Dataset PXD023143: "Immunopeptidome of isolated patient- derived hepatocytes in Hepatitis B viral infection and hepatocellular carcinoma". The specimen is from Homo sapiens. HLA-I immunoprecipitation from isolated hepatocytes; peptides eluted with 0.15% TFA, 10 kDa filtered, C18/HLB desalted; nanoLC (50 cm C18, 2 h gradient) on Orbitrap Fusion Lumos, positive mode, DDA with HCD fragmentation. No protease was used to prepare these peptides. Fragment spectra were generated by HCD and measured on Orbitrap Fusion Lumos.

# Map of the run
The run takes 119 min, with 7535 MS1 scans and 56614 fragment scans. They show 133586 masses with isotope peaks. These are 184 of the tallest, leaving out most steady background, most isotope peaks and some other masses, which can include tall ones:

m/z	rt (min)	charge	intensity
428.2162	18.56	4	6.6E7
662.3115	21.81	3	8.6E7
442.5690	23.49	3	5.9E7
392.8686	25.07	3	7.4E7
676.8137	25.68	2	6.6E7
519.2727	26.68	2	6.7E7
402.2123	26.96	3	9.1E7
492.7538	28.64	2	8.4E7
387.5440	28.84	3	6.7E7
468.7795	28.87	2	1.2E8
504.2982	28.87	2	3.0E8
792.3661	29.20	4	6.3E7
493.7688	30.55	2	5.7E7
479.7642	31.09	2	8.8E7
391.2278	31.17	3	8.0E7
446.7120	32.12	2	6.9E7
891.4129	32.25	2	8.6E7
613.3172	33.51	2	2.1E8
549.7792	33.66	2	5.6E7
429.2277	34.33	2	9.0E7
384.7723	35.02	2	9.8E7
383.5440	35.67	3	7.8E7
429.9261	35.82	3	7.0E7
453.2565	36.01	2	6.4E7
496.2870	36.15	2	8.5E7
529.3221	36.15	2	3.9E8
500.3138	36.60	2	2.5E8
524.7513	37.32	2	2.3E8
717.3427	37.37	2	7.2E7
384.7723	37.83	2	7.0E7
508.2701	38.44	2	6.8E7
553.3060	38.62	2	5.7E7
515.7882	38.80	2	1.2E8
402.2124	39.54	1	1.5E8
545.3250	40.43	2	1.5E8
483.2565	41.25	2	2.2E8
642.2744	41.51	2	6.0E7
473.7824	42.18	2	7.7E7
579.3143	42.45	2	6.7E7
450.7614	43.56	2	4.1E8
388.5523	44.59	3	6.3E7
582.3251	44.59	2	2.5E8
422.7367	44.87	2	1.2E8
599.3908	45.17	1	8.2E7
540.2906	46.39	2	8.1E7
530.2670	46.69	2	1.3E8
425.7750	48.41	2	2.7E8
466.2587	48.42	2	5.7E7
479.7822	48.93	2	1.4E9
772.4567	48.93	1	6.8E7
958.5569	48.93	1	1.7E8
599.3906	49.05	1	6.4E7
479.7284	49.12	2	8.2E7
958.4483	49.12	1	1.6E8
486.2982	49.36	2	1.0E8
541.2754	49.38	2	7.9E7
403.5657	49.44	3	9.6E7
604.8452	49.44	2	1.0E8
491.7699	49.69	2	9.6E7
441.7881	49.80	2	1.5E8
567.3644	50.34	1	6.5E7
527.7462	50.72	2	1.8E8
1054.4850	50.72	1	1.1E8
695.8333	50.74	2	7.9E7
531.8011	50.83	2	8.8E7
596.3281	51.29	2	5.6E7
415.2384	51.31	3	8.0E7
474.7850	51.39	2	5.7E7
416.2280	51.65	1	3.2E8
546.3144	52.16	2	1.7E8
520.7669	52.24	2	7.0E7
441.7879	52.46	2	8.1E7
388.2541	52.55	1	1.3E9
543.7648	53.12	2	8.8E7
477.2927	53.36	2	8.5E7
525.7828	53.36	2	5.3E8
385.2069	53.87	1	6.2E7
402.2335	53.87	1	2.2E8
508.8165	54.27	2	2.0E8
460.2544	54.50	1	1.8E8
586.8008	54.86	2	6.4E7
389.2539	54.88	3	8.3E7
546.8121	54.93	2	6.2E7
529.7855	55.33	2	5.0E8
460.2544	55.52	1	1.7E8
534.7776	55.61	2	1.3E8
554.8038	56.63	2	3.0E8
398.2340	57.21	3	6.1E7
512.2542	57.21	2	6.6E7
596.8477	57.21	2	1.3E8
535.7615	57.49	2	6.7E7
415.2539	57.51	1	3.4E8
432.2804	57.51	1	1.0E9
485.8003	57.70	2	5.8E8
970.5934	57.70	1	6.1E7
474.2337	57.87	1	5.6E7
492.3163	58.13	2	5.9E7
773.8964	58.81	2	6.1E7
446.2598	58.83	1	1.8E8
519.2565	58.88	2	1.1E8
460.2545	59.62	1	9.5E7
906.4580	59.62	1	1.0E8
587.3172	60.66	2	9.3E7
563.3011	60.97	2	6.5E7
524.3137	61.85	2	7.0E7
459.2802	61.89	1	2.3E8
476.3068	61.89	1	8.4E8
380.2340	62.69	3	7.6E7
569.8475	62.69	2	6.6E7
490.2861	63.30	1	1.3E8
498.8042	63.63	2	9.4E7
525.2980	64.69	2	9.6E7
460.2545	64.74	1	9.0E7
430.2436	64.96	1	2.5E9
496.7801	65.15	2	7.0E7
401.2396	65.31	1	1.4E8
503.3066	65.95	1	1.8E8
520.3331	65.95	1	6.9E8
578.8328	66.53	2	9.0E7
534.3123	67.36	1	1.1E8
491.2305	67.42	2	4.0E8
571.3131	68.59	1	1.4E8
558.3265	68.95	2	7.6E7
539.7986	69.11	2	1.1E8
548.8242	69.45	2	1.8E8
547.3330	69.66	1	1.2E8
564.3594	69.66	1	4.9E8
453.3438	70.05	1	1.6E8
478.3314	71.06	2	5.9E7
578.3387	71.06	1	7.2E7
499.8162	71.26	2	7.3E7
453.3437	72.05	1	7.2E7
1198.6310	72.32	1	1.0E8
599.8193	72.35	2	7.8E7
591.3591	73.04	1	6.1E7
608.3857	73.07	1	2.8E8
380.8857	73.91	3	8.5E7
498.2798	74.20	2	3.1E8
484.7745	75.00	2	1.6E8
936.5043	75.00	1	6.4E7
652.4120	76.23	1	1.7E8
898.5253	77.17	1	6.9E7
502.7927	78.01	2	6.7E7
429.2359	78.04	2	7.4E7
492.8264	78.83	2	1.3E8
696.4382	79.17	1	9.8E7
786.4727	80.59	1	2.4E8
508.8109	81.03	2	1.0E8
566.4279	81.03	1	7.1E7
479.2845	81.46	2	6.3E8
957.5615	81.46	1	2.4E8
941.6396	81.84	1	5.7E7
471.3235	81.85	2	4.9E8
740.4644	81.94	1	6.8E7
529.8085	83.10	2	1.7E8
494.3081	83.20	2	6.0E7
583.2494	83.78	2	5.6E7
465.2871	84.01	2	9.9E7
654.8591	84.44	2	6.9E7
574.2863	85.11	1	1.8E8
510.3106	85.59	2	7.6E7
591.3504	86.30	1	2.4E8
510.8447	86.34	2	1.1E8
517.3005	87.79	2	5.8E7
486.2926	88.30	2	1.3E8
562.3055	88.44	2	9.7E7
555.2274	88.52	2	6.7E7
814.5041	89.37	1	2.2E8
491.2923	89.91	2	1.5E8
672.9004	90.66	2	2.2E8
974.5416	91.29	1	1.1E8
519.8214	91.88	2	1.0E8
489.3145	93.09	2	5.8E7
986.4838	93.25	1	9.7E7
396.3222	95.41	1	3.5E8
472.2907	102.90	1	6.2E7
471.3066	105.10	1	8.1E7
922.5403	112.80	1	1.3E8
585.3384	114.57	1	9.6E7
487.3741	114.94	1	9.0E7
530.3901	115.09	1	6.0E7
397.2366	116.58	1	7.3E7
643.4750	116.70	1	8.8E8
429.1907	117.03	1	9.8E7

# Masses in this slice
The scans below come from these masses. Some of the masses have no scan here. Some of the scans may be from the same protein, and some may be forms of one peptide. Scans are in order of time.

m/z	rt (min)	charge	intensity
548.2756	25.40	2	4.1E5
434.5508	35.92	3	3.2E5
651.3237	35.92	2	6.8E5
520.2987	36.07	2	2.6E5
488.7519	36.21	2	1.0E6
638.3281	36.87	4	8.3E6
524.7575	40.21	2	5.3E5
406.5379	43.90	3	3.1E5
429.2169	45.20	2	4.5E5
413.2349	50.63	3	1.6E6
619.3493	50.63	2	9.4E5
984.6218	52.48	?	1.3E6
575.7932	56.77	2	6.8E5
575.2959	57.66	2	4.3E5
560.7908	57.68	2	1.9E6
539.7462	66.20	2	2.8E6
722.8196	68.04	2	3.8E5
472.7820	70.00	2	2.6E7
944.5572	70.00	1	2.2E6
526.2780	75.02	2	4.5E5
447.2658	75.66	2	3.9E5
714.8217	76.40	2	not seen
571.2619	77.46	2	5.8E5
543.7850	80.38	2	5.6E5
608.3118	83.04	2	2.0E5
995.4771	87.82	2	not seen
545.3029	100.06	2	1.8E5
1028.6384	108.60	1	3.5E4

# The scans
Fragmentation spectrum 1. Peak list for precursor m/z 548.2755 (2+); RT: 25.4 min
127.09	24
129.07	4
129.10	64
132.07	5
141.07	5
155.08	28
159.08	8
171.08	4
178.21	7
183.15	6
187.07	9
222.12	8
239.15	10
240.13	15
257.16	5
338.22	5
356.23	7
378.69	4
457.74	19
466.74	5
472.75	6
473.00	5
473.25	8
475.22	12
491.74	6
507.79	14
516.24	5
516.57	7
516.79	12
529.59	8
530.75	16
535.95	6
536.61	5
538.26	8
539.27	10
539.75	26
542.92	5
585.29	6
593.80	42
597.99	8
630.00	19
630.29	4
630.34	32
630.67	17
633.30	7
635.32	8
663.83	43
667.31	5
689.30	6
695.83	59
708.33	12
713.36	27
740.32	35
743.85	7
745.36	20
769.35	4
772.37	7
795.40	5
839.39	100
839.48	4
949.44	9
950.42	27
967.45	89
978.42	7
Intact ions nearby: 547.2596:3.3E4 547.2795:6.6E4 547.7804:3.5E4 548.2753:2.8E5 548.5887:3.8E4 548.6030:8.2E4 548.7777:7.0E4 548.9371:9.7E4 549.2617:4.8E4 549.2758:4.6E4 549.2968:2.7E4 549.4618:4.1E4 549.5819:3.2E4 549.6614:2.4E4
Ranked matches:
#1 KQVSDRAEY | 99%
Matched peaks:
538.26: y4
740.32: y6
839.39: y7
967.45: y8
257.16: b2
356.23: b3
457.74: b8(2+)
949.44: y8-18
950.42: y8-17
475.22: y8-18(2+)
239.15: b2-18
240.13: b2-17
338.22: b3-18
539.27: prec-18(2+)

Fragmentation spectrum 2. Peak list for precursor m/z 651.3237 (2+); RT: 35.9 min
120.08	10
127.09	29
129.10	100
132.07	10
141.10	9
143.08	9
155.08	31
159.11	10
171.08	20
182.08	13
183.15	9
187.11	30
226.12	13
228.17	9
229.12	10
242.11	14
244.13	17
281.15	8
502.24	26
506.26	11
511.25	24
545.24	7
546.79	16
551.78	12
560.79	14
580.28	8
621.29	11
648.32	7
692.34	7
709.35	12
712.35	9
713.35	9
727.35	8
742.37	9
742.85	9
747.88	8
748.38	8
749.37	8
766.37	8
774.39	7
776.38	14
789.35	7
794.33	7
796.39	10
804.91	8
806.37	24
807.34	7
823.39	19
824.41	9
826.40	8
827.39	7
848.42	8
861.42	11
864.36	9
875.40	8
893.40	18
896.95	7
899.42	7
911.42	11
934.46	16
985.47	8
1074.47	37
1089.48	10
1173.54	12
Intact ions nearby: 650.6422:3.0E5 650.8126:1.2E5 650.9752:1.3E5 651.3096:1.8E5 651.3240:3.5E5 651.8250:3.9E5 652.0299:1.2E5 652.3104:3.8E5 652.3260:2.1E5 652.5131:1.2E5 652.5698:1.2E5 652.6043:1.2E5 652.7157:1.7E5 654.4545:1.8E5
Ranked matches:
#1 KVYDDGQKSVY | 99%
Matched peaks:
182.08: y1
281.15: y2
796.39: y7
911.42: y8
1074.47: y9
1173.54: y10
228.17: b2
506.26: b4
621.29: b5
806.37: b7
934.46: b8
511.25: b9(2+)
560.79: b10(2+)
893.40: y8-18
789.35: b7-17
502.24: b9-18(2+)
551.78: b10-18(2+)

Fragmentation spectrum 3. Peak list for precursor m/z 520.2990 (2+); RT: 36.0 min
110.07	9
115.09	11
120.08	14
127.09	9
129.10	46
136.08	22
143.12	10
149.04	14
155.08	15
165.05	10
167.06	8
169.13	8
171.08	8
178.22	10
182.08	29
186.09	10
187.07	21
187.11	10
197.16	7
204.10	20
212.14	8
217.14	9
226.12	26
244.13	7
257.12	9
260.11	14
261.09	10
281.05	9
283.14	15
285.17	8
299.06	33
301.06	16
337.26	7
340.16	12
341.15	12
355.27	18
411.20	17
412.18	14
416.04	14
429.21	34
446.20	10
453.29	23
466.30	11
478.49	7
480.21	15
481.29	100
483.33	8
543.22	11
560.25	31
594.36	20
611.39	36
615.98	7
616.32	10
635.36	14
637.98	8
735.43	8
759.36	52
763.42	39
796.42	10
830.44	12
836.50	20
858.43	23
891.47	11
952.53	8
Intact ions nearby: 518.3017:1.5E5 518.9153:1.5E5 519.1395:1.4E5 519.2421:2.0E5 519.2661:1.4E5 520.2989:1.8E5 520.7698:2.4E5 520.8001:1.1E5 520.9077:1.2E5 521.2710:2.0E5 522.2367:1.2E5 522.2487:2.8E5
Ranked matches:
#1 KLIQQPQNA | 99%
Matched peaks:
204.10: y2
429.21: y4
355.27: b3
483.33: b4
611.39: b5
836.50: b7
186.09: y2-18
187.07: y2-17
411.20: y4-18
412.18: y4-17
337.26: b3-18
466.30: b4-17
594.36: b5-17
Probable co-eluting peptide: RQPVPGQQM [z=2] - b2 285.17, b4 481.29, y5 560.25, b6 635.36, b7 763.42, b8 891.47

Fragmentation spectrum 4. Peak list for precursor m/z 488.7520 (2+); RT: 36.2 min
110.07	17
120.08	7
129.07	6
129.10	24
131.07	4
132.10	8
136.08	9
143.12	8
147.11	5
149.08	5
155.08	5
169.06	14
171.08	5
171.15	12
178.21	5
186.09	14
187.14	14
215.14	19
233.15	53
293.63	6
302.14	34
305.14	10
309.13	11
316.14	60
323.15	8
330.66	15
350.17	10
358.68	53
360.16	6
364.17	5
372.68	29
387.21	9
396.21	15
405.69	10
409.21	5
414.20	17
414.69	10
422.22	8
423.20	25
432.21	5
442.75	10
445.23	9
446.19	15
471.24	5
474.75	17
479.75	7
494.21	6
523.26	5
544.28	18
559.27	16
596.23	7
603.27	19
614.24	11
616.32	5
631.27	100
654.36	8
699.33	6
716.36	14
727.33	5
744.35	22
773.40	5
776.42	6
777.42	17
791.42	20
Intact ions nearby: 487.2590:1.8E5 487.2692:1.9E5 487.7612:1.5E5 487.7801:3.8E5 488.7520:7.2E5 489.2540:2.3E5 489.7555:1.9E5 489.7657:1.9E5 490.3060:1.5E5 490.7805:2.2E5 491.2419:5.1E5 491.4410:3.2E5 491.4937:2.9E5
Ranked matches:
#1 GQHGNHITL | 99%
Matched peaks:
132.10: y1
233.15: y2
654.36: y6
791.42: y7
396.21: y7(2+)
186.09: b2
323.15: b3
494.21: b5
631.27: b6
316.14: b6(2+)
744.35: b7
372.68: b7(2+)
423.20: b8(2+)
215.14: y2-18
773.40: y7-18
387.21: y7-18(2+)
169.06: b2-17
305.14: b3-18
614.24: b6-17
727.33: b7-17
364.17: b7-17(2+)
414.20: b8-18(2+)
414.69: b8-17(2+)
603.27: a6
716.36: a7
479.75: prec-18(2+)
309.13: HGN internal
422.22: GNHI internal
446.19: HGNH internal
110.07: imm(H)

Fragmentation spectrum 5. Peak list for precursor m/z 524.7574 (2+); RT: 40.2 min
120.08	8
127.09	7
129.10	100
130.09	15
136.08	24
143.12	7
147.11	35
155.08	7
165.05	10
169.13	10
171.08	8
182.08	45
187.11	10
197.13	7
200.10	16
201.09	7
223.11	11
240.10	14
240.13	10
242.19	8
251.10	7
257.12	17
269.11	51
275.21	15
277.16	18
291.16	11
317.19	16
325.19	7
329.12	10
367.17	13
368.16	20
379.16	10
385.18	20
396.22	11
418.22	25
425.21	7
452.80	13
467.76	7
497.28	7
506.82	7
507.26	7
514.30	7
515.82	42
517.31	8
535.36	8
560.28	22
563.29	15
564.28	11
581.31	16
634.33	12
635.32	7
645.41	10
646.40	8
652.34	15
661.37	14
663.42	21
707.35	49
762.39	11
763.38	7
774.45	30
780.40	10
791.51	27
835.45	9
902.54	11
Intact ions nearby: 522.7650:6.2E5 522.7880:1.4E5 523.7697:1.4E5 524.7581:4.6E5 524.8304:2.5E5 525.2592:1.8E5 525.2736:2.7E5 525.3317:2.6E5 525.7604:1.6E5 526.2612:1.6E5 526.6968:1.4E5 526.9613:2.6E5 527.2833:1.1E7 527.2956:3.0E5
Ranked matches:
#1 QQQPVAQSY | 99%
Matched peaks:
182.08: y1
269.11: y2
257.12: b2
385.18: b3
581.31: b5
652.34: b6
780.40: b7
251.10: y2-18
379.16: y3-18
240.10: b2-17
367.17: b3-18
368.16: b3-17
563.29: b5-18
564.28: b5-17
634.33: b6-18
635.32: b6-17
762.39: b7-18
763.38: b7-17
325.19: QPV internal
396.22: QPVA internal
136.08: imm(Y)

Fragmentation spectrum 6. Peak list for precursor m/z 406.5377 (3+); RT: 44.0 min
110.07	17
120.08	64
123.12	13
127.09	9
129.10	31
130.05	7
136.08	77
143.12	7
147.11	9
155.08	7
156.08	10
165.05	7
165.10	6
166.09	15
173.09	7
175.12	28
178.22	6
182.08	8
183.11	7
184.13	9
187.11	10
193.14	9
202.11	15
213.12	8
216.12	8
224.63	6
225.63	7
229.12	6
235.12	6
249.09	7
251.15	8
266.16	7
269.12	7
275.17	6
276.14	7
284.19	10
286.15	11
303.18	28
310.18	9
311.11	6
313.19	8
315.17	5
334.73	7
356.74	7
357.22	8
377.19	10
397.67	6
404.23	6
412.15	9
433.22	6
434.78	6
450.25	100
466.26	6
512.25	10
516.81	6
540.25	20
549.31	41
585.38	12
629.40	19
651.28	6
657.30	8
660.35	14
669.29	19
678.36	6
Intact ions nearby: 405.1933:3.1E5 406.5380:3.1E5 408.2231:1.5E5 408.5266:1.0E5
Ranked matches:
#1 KTM(ox)YEVFQR | 99%
Matched peaks:
175.12: y1
303.18: y2
450.25: y3
225.63: y3(2+)
549.31: y4
678.36: y5
377.19: b3
540.25: b4
669.29: b5
286.15: y2-17
433.22: y3-17
660.35: y5-18
213.12: b2-17
313.19: b3-64
651.28: b5-18
512.25: a4
229.12: EV internal
249.09: TM(ox) internal
276.14: FQ internal
311.11: M(ox)Y internal
412.15: TM(ox)Y internal
120.08: imm(F)
136.08: imm(Y)

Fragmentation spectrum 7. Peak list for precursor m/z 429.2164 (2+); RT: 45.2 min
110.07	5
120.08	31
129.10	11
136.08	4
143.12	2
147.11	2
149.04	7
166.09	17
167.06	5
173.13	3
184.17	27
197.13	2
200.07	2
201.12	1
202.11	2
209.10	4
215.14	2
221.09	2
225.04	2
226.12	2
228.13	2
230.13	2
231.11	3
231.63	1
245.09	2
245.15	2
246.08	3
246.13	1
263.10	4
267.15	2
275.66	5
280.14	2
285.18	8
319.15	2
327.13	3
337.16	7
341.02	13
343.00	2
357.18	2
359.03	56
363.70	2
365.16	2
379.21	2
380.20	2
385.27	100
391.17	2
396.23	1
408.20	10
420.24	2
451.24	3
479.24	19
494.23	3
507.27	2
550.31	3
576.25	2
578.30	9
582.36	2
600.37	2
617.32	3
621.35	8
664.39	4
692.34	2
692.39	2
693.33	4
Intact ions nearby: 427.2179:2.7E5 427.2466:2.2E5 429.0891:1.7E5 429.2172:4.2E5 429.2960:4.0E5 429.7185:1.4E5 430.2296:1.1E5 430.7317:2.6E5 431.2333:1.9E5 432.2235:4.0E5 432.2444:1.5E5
Ranked matches:
#1 AQHAAVNF | 90%
Matched peaks:
166.09: y1
337.16: b3
408.20: b4
479.24: b5
578.30: b6
692.34: b7
263.10: y2-17
319.15: b3-18
391.17: b4-17
380.20: a4
451.24: a5
550.31: a6
280.14: HAA internal
379.21: HAAV internal
110.07: imm(H)
120.08: imm(F)

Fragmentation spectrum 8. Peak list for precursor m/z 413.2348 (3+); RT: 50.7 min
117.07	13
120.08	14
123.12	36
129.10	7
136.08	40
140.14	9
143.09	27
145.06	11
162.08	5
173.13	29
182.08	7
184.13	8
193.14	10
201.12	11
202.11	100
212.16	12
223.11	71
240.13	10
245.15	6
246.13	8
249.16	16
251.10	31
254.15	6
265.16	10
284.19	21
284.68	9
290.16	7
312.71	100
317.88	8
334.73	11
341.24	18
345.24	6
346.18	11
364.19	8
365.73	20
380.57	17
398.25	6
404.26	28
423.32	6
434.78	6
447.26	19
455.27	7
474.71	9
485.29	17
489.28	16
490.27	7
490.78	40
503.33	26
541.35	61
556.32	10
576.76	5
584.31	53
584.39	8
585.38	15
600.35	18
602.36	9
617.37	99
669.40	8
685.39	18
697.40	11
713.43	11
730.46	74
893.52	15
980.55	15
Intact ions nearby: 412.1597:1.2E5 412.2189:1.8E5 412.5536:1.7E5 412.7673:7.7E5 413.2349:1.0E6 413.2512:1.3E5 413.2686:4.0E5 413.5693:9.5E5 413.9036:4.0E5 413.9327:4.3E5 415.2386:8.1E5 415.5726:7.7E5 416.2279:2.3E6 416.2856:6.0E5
Ranked matches:
#1 GSLSYLNVTRK | 99%
Matched peaks:
404.26: y3
503.33: y4
617.37: y5
730.46: y6
365.73: y6(2+)
893.52: y7
447.26: y7(2+)
980.55: y8
490.78: y8(2+)
145.06: b2
129.10: y1-18
600.35: y5-17
713.43: y6-17
240.13: b3-18
117.07: a2
346.18: LSY-18 internal
364.19: LSY internal
490.27: YLNV internal
136.08: imm(Y)

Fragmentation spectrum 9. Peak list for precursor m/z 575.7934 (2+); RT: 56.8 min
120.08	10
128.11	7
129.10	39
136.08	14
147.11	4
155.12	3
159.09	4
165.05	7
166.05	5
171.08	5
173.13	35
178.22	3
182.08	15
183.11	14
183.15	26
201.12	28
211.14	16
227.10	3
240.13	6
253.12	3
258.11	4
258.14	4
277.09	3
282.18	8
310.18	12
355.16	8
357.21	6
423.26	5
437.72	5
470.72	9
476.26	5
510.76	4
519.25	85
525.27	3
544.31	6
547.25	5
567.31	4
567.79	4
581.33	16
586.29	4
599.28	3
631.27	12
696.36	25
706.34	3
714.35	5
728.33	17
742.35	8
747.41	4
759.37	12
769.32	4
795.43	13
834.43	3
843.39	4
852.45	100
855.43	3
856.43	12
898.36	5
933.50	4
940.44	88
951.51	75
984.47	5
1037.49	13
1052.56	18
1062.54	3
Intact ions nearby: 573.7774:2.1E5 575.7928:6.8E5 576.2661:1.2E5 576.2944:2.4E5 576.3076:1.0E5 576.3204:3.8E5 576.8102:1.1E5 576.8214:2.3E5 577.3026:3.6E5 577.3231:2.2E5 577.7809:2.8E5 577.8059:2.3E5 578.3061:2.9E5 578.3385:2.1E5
Ranked matches:
#1 LPPEQFEKY | 99%
Matched peaks:
182.08: y1
310.18: y2
586.29: y4
714.35: y5
843.39: y6
940.44: y7
470.72: y7(2+)
1037.49: y8
519.25: y8(2+)
211.14: b2
183.15: a2
355.16: PEQ internal
599.28: PPEQF internal
631.27: PEQFE internal
728.33: PPEQFE internal
759.37: PEQFEK internal
120.08: imm(F)
136.08: imm(Y)

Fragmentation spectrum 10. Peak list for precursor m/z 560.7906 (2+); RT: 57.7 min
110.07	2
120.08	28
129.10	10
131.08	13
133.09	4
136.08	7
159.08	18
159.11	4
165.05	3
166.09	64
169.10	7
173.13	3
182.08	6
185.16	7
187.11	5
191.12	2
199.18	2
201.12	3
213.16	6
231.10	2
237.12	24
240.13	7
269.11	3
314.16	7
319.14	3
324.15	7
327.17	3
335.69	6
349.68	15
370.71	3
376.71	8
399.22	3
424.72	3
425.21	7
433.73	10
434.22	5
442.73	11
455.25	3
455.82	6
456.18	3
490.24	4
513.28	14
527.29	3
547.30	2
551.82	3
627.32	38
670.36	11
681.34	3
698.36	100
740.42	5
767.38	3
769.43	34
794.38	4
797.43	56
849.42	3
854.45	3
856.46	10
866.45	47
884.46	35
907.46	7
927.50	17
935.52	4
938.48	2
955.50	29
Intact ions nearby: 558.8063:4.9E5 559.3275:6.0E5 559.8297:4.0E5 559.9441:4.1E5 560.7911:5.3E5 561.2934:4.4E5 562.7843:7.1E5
Ranked matches:
#1 RQLDNAVSAF | 99%
Matched peaks:
166.09: y1
237.12: y2
324.15: y3
513.28: b4
627.32: b5
314.16: b5(2+)
698.36: b6
349.68: b6(2+)
797.43: b7
399.22: b7(2+)
884.46: b8
442.73: b8(2+)
955.50: b9
681.34: b6-17
866.45: b8-18
433.73: b8-18(2+)
434.22: b8-17(2+)
670.36: a6
769.43: a7
856.46: a8
927.50: a9
131.08: SA-28 internal
159.08: SA internal
159.11: VS-28 internal
169.10: VS-18 internal
187.11: VS internal
120.08: imm(F)

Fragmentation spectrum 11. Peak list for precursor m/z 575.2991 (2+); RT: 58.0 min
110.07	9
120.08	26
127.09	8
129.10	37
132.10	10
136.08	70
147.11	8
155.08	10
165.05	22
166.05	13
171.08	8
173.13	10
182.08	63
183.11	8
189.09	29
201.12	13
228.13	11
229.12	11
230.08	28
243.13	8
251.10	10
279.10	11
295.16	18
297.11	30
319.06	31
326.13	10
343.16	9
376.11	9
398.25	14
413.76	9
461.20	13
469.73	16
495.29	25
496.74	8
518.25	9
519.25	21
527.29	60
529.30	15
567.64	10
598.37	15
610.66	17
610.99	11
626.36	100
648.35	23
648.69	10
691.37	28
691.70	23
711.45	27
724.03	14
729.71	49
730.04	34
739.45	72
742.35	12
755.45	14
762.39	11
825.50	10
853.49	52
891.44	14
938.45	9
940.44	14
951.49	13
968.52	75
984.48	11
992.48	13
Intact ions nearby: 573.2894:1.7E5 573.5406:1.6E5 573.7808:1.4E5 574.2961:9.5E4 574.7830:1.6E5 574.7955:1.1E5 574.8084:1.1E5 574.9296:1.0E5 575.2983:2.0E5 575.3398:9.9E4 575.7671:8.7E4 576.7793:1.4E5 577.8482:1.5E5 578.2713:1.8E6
Ranked matches:
#1 RLQEVLNDY | 99%
Matched peaks:
182.08: y1
297.11: y2
398.25: b3
527.29: b4
626.36: b5
739.45: b6
853.49: b7
968.52: b8
279.10: y2-18
951.49: b8-17
598.37: a5
711.45: a6
825.50: a7
201.12: EV-28 internal
228.13: LN internal
229.12: EV internal
230.08: ND internal
343.16: LND internal
136.08: imm(Y)

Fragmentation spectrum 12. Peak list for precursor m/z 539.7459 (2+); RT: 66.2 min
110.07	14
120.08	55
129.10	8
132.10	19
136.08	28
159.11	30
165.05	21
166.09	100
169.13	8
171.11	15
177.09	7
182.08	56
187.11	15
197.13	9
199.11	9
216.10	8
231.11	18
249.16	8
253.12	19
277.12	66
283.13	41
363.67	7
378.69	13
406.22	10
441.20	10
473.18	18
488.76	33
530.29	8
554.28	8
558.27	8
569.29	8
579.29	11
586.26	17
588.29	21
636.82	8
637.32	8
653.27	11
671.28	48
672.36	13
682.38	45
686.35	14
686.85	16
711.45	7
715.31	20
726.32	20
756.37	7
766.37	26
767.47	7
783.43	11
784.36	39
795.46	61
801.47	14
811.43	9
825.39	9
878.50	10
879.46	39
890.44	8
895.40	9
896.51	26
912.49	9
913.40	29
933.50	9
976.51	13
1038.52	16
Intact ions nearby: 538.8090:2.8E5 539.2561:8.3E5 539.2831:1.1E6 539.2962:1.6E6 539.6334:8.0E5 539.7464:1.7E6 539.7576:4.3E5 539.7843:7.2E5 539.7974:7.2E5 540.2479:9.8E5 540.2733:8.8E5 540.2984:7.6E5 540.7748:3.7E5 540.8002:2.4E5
Ranked matches:
#1 TPHGDYIEF | 95%
Matched peaks:
166.09: y1
199.11: b2
671.28: b6
784.36: b7
913.40: b8
277.12: y2-18
653.27: b6-18
895.40: b8-18
171.11: a2
756.37: a7
473.18: HGDY internal
110.07: imm(H)
120.08: imm(F)
136.08: imm(Y)

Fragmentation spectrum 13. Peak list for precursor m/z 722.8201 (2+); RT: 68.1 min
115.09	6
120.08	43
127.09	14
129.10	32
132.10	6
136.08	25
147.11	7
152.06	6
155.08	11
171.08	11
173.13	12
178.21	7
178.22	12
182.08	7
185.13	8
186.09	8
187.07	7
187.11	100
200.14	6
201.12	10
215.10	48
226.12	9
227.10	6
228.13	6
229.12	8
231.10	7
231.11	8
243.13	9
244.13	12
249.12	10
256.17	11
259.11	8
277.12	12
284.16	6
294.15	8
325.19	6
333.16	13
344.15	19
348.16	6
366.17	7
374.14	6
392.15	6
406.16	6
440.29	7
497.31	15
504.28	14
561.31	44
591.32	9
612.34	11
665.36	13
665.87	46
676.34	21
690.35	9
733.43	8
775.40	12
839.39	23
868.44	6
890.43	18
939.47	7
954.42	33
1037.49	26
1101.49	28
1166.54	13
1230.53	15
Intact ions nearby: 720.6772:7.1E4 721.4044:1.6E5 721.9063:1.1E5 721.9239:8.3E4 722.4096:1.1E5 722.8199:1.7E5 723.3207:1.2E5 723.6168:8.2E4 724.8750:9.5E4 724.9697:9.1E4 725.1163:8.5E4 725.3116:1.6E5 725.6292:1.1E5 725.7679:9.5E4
Ranked matches:
#1 DVEFDYDGPLM(ox)K | 99%
Matched peaks:
147.11: y1
294.15: y2
504.28: y4
561.31: y5
676.34: y6
839.39: y7
954.42: y8
1101.49: y9
1230.53: y10
215.10: b2
344.15: b3
129.10: y1-18
277.12: y2-17
440.29: y4-64
497.31: y5-64
612.34: y6-64
775.40: y7-64
890.43: y8-64
1037.49: y9-64
1166.54: y10-64
187.11: a2
127.09: GP-28 internal
155.08: GP internal
201.12: VE-28 internal
229.12: VE internal
374.14: EFD-18 internal
392.15: EFD internal
120.08: imm(F)
136.08: imm(Y)

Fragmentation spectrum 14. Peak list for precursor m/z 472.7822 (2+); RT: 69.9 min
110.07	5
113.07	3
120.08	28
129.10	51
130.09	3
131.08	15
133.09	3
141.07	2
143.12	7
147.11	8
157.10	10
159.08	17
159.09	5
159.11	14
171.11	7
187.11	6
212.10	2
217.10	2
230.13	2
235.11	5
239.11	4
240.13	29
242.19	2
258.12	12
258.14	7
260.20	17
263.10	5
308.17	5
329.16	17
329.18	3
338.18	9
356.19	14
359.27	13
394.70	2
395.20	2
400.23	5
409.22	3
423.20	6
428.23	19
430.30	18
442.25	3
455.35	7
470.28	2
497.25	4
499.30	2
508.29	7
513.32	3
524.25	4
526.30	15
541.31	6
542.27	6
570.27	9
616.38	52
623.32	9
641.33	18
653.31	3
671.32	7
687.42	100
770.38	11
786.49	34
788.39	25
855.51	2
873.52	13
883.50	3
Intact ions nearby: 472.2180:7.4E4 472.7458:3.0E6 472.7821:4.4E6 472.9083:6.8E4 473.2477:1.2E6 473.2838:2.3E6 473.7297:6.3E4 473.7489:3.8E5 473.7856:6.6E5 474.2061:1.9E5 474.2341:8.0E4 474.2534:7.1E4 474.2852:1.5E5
Ranked matches:
#1 ASVAWAVLK | 99%
Matched peaks:
147.11: y1
260.20: y2
359.27: y3
430.30: y4
616.38: y5
687.42: y6
786.49: y7
873.52: y8
159.08: b2
258.14: b3
329.18: b4
129.10: y1-18
130.09: y1-17
242.19: y2-18
855.51: y8-18
141.07: b2-18
240.13: b3-18
497.25: b5-18
131.08: a2
143.12: VA-28 internal
159.11: SV-28 internal
171.11: VA internal
187.11: SV internal
230.13: AW-28 internal
258.12: AW internal
329.16: AWA internal
428.23: VAWA internal
470.28: WAVL internal
159.09: imm(W)
Probable co-eluting peptide: GVFDGLHTV [z=2] - b2 157.10, y3 356.19, y5 526.30, y6 641.33, y7 788.39

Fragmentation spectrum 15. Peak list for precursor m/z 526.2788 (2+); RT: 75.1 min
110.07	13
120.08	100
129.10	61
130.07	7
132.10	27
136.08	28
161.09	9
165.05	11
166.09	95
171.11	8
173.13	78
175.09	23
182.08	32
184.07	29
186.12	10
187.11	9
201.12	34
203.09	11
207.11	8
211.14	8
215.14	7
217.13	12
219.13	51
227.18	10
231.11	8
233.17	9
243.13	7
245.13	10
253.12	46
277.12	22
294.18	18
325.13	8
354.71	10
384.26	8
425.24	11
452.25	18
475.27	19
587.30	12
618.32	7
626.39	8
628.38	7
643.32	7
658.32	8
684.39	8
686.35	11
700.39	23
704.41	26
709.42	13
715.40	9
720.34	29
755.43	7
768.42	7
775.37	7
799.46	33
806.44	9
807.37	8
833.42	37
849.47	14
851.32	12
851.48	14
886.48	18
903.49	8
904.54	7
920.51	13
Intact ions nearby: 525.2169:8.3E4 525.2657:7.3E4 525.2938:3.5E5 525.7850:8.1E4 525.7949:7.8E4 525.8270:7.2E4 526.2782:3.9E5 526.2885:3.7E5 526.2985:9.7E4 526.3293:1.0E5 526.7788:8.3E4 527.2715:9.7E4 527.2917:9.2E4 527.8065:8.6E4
Ranked matches:
#1 MAPGSYLISI | 85%
#2 MAAKILEEF | 10%
More than one peptide fits the precursor and some of the fragments.
Matched peaks, taking the likeliest candidate:
132.10: y1
219.13: y2
849.47: y8
920.51: y9
203.09: b2
720.34: b7
833.42: b8
201.12: y2-18
175.09: a2
136.08: imm(Y)

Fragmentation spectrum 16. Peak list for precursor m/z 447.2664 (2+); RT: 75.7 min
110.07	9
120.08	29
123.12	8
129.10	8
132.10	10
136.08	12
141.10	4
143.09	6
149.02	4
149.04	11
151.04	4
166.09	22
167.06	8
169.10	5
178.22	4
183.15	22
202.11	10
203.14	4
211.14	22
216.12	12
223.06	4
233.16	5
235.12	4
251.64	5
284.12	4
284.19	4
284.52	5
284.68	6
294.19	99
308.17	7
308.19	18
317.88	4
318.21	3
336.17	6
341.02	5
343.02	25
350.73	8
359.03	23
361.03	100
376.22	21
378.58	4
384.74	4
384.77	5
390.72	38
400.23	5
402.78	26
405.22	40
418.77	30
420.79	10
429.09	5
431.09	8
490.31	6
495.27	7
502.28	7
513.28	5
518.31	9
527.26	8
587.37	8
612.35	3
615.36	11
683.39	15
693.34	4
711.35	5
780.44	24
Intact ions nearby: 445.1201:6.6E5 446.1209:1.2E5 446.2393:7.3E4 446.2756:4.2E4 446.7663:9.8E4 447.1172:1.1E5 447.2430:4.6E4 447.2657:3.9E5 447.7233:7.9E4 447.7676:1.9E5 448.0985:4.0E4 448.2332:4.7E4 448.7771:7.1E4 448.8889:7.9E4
Ranked matches:
#1 LPAVHPIF | 95%
Matched peaks:
166.09: y1
376.22: y3
513.28: y4
612.35: y5
683.39: y6
780.44: y7
390.72: y7(2+)
211.14: b2
518.31: b5
615.36: b6
308.19: b6(2+)
495.27: y4-18
183.15: a2
490.31: a5
587.37: a6
308.17: AVH internal
405.22: PAVH internal
502.28: PAVHP internal
110.07: imm(H)
120.08: imm(F)

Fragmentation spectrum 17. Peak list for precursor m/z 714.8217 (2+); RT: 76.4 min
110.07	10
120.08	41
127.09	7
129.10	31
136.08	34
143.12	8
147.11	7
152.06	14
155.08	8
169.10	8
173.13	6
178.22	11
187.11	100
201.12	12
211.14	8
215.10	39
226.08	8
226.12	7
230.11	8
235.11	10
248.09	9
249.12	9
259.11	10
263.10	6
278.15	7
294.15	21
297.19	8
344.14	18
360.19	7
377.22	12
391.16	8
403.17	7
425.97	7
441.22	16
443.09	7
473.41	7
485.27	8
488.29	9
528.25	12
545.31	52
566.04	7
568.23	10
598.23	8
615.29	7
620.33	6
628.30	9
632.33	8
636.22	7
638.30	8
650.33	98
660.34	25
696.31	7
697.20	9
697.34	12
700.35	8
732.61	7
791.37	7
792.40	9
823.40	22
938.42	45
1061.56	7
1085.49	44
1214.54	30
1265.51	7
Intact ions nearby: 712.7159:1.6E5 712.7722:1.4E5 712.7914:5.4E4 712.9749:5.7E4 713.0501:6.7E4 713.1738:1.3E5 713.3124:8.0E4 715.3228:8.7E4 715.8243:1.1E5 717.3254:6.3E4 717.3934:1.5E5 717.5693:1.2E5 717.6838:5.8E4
Relative to scan 13, this peptide measures about 16.00 Da lighter. The peaks in common include that scan's b2, b3 and y1. Moved by the same mass: that scan's y2 to 278.15, y4 to 488.29, y5 to 545.31, y6 to 660.34, y7 to 823.40.
Ranked matches:
#1 DVEFDYDGPLMK | 99%
Matched peaks:
147.11: y1
278.15: y2
488.29: y4
545.31: y5
660.34: y6
823.40: y7
938.42: y8
1085.49: y9
1214.54: y10
215.10: b2
344.14: b3
129.10: y1-18
187.11: a2
127.09: GP-28 internal
155.08: GP internal
211.14: PL internal
235.11: FD-28 internal
263.10: FD internal
120.08: imm(F)
136.08: imm(Y)

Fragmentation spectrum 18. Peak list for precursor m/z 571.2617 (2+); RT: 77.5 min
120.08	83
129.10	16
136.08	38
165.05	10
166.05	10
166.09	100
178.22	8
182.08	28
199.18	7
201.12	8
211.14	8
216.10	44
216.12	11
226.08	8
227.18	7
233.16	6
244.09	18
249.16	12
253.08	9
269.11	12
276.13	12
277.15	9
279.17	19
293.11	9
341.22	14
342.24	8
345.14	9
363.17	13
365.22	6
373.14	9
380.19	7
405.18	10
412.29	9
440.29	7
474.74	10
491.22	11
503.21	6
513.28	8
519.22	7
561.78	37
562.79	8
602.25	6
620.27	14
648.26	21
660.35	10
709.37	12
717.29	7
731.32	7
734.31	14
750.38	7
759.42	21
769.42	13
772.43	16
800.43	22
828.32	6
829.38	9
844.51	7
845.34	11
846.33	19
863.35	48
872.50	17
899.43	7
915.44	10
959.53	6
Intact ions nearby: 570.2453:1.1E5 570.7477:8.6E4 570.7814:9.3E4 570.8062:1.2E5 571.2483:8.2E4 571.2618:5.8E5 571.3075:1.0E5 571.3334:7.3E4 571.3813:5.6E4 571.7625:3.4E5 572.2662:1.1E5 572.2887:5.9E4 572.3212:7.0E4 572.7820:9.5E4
Ranked matches:
#1 SQFQENELF | 99%
Matched peaks:
166.09: y1
279.17: y2
216.10: b2
363.17: b3
491.22: b4
620.27: b5
734.31: b6
863.35: b7
602.25: b5-18
717.29: b6-17
845.34: b7-18
846.33: b7-17
373.14: ENE internal
405.18: FQE internal
519.22: FQEN internal
120.08: imm(F)

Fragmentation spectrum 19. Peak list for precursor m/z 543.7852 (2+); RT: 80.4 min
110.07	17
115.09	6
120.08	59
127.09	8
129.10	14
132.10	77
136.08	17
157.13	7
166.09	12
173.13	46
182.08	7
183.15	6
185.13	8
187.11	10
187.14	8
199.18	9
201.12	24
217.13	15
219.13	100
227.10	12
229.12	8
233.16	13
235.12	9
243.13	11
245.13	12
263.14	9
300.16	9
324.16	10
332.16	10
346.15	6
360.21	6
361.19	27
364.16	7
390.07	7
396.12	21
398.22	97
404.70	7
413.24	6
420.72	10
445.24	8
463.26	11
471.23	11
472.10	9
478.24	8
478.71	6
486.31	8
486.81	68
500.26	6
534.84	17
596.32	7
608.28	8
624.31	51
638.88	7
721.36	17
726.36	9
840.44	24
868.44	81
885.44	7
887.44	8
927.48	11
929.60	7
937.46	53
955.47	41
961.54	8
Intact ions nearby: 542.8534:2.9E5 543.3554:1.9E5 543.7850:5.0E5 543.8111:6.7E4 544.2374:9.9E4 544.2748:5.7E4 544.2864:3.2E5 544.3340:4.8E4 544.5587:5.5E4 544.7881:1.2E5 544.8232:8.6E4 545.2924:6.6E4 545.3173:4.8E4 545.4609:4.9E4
Ranked matches:
#1 FLHPEPFSI | 99%
Matched peaks:
132.10: y1
219.13: y2
463.26: y4
398.22: b3
624.31: b5
721.36: b6
361.19: b6(2+)
868.44: b7
955.47: b8
478.24: b8(2+)
201.12: y2-18
445.24: y4-18
404.70: y7-18(2+)
937.46: b8-18
233.16: a2
840.44: a7
927.48: a8
217.13: PF-28 internal
227.10: PE internal
235.12: HP internal
245.13: PF internal
324.16: PEP internal
332.16: PFS internal
346.15: HPE-18 internal
364.16: HPE internal
471.23: PEPF internal
110.07: imm(H)
120.08: imm(F)

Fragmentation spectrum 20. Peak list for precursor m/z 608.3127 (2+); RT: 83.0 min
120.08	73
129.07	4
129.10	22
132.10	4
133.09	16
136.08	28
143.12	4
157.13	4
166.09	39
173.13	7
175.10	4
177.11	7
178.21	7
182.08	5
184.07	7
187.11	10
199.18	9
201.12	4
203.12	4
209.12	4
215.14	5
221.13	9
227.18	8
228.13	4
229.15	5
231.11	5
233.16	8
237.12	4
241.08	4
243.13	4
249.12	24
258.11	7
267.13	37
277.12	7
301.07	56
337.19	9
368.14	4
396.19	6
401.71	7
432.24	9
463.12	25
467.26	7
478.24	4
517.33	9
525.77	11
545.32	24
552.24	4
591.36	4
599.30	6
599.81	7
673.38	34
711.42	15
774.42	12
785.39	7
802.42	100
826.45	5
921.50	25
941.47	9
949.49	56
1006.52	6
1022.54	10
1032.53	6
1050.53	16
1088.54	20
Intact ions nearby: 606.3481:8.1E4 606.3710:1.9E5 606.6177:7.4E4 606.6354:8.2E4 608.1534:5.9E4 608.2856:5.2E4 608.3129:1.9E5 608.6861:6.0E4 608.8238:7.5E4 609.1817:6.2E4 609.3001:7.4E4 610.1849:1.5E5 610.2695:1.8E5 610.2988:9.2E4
Ranked matches:
#1 RQFIQEFTF | 99%
Matched peaks:
166.09: y1
267.13: y2
432.24: b3
545.32: b4
673.38: b5
337.19: b5(2+)
802.42: b6
401.71: b6(2+)
949.49: b7
1050.53: b8
525.77: b8(2+)
249.12: y2-18
396.19: y3-18
785.39: b6-17
1032.53: b8-18
517.33: a4
774.42: a6
921.50: a7
1022.54: a8
599.30: prec-18(2+)
258.11: QE internal
277.12: EF internal
120.08: imm(F)
599.81: prec-18(2+) 13C

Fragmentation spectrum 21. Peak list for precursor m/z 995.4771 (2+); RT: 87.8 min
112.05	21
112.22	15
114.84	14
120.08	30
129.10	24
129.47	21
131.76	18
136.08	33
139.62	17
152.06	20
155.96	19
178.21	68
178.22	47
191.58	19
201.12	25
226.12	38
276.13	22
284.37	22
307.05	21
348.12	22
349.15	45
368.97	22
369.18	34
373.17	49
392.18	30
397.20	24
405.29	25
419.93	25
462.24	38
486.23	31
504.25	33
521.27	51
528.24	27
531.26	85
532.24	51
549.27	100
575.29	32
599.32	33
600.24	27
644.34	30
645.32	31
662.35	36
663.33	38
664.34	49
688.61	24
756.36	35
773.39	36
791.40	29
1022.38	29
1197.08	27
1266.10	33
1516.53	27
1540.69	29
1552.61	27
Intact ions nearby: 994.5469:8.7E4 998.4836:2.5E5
Ranked matches: no reliable match

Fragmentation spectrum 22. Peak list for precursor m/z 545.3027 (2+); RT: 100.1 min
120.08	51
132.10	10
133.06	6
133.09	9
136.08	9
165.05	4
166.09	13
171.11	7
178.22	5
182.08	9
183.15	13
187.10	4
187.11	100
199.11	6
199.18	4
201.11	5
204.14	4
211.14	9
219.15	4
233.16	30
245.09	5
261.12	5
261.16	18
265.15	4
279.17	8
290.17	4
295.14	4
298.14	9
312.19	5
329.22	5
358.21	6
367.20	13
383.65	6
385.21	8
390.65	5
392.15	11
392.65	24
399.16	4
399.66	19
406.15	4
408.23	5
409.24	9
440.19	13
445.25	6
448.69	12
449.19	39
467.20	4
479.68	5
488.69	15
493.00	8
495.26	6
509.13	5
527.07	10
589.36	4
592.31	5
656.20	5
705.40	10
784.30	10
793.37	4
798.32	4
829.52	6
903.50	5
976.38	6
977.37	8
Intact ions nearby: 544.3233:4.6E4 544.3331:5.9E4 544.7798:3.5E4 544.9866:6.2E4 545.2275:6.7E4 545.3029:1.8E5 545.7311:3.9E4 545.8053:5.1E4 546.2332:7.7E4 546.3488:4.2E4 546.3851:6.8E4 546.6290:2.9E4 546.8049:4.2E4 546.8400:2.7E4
Ranked matches:
#1 FLFSPLPTPA | 99%
Matched peaks:
187.11: y2
385.21: y4
261.16: b2
408.23: b3
495.26: b4
592.31: b5
705.40: b6
903.50: b8
367.20: y4-18
233.16: a2
312.19: LPT internal
409.24: PLPT internal
445.25: LFSP internal
120.08: imm(F)

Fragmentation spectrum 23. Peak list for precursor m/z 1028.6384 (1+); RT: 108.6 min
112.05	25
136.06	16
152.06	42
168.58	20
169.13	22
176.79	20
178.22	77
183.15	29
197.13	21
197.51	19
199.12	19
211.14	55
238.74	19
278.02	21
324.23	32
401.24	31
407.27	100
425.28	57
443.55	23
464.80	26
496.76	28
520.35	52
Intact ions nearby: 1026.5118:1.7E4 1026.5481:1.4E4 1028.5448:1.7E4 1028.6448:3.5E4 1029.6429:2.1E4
Ranked matches:
#1 LPVPLLTIY | 90%
Matched peaks:
211.14: b2
407.27: b4
520.35: b5
183.15: a2
324.23: PLL internal
425.28: PLLT internal

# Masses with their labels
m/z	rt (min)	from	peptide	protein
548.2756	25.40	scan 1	KQVSDRAEY	ACSL5
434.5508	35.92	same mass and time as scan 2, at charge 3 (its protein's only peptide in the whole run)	KVYDDGQKSVY	PALMD (rests on one peptide)
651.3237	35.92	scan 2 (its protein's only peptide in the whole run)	KVYDDGQKSVY	PALMD (rests on one peptide)
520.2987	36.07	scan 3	KLIQQPQNA	ABAT
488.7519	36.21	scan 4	GQHGNHITL	CNTNAP3B (or a close relative)
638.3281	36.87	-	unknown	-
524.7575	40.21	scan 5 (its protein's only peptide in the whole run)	QQQPVAQSY	LASP1 (rests on one peptide)
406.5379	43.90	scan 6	KTM(ox)YEVFQR	ACSL5
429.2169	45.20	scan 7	AQHAAVNF	ALOX5
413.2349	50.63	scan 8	GSLSYLNVTRK	CTSD
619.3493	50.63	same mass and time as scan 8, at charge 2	GSLSYLNVTRK	CTSD
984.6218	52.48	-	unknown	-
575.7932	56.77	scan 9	LPPEQFEKY	PEX19
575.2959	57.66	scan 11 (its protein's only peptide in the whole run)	RLQEVLNDY	LTV1 (rests on one peptide)
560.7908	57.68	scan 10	RQLDNAVSAF	TRAPPC8
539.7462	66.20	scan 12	TPHGDYIEF	ALOX5
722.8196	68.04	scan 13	DVEFDYDGPLM(ox)K	ABAT
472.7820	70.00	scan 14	ASVAWAVLK	CNTNAP3B (or a close relative)
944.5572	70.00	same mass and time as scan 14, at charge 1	ASVAWAVLK	CNTNAP3B (or a close relative)
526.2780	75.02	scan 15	MAPGSYLISI	-
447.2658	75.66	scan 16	LPAVHPIF	ALOX5
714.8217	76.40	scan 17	DVEFDYDGPLMK	ABAT
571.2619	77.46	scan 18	SQFQENELF	ALOX5
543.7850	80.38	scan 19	FLHPEPFSI	ACSL5
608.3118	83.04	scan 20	RQFIQEFTF	TRAPPC8
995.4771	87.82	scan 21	unknown	-
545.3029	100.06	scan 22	FLFSPLPTPA	ACSL5
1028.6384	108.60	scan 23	LPVPLLTIY	HSD17B12

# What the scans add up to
- Scans 1, 6, 19 and 22: 4 peptides of Long-chain-fatty-acid--CoA ligase 5 (ACSL5, Q9ULC5). These scans cover residues 7-16, 75-83, 109-117 and 642-650 of its 683 residues.
- Scans 3, 13 and 17: 2 peptides of 4-aminobutyrate aminotransferase, mitochondrial (ABAT, P80404). These scans cover residues 36-47 and 114-122 of its 500 residues.
- Scans 4 and 14: 2 peptides of Contactin-associated protein-like 3B (CNTNAP3B, Q96NU0). These scans cover residues 2-10 and 226-234 of its 1288 residues. Each could also come from a close relative.
- Scans 7, 12, 16 and 18: 4 peptides of Polyunsaturated fatty acid 5-lipoxygenase (ALOX5, P09917). These scans cover residues 90-98, 387-394, 549-556 and 609-617 of its 674 residues.
- Scans 10 and 20: 2 peptides of Trafficking protein particle complex subunit 8 (TRAPPC8, Q9Y2L5). These scans cover residues 349-357 and 615-624 of its 1435 residues.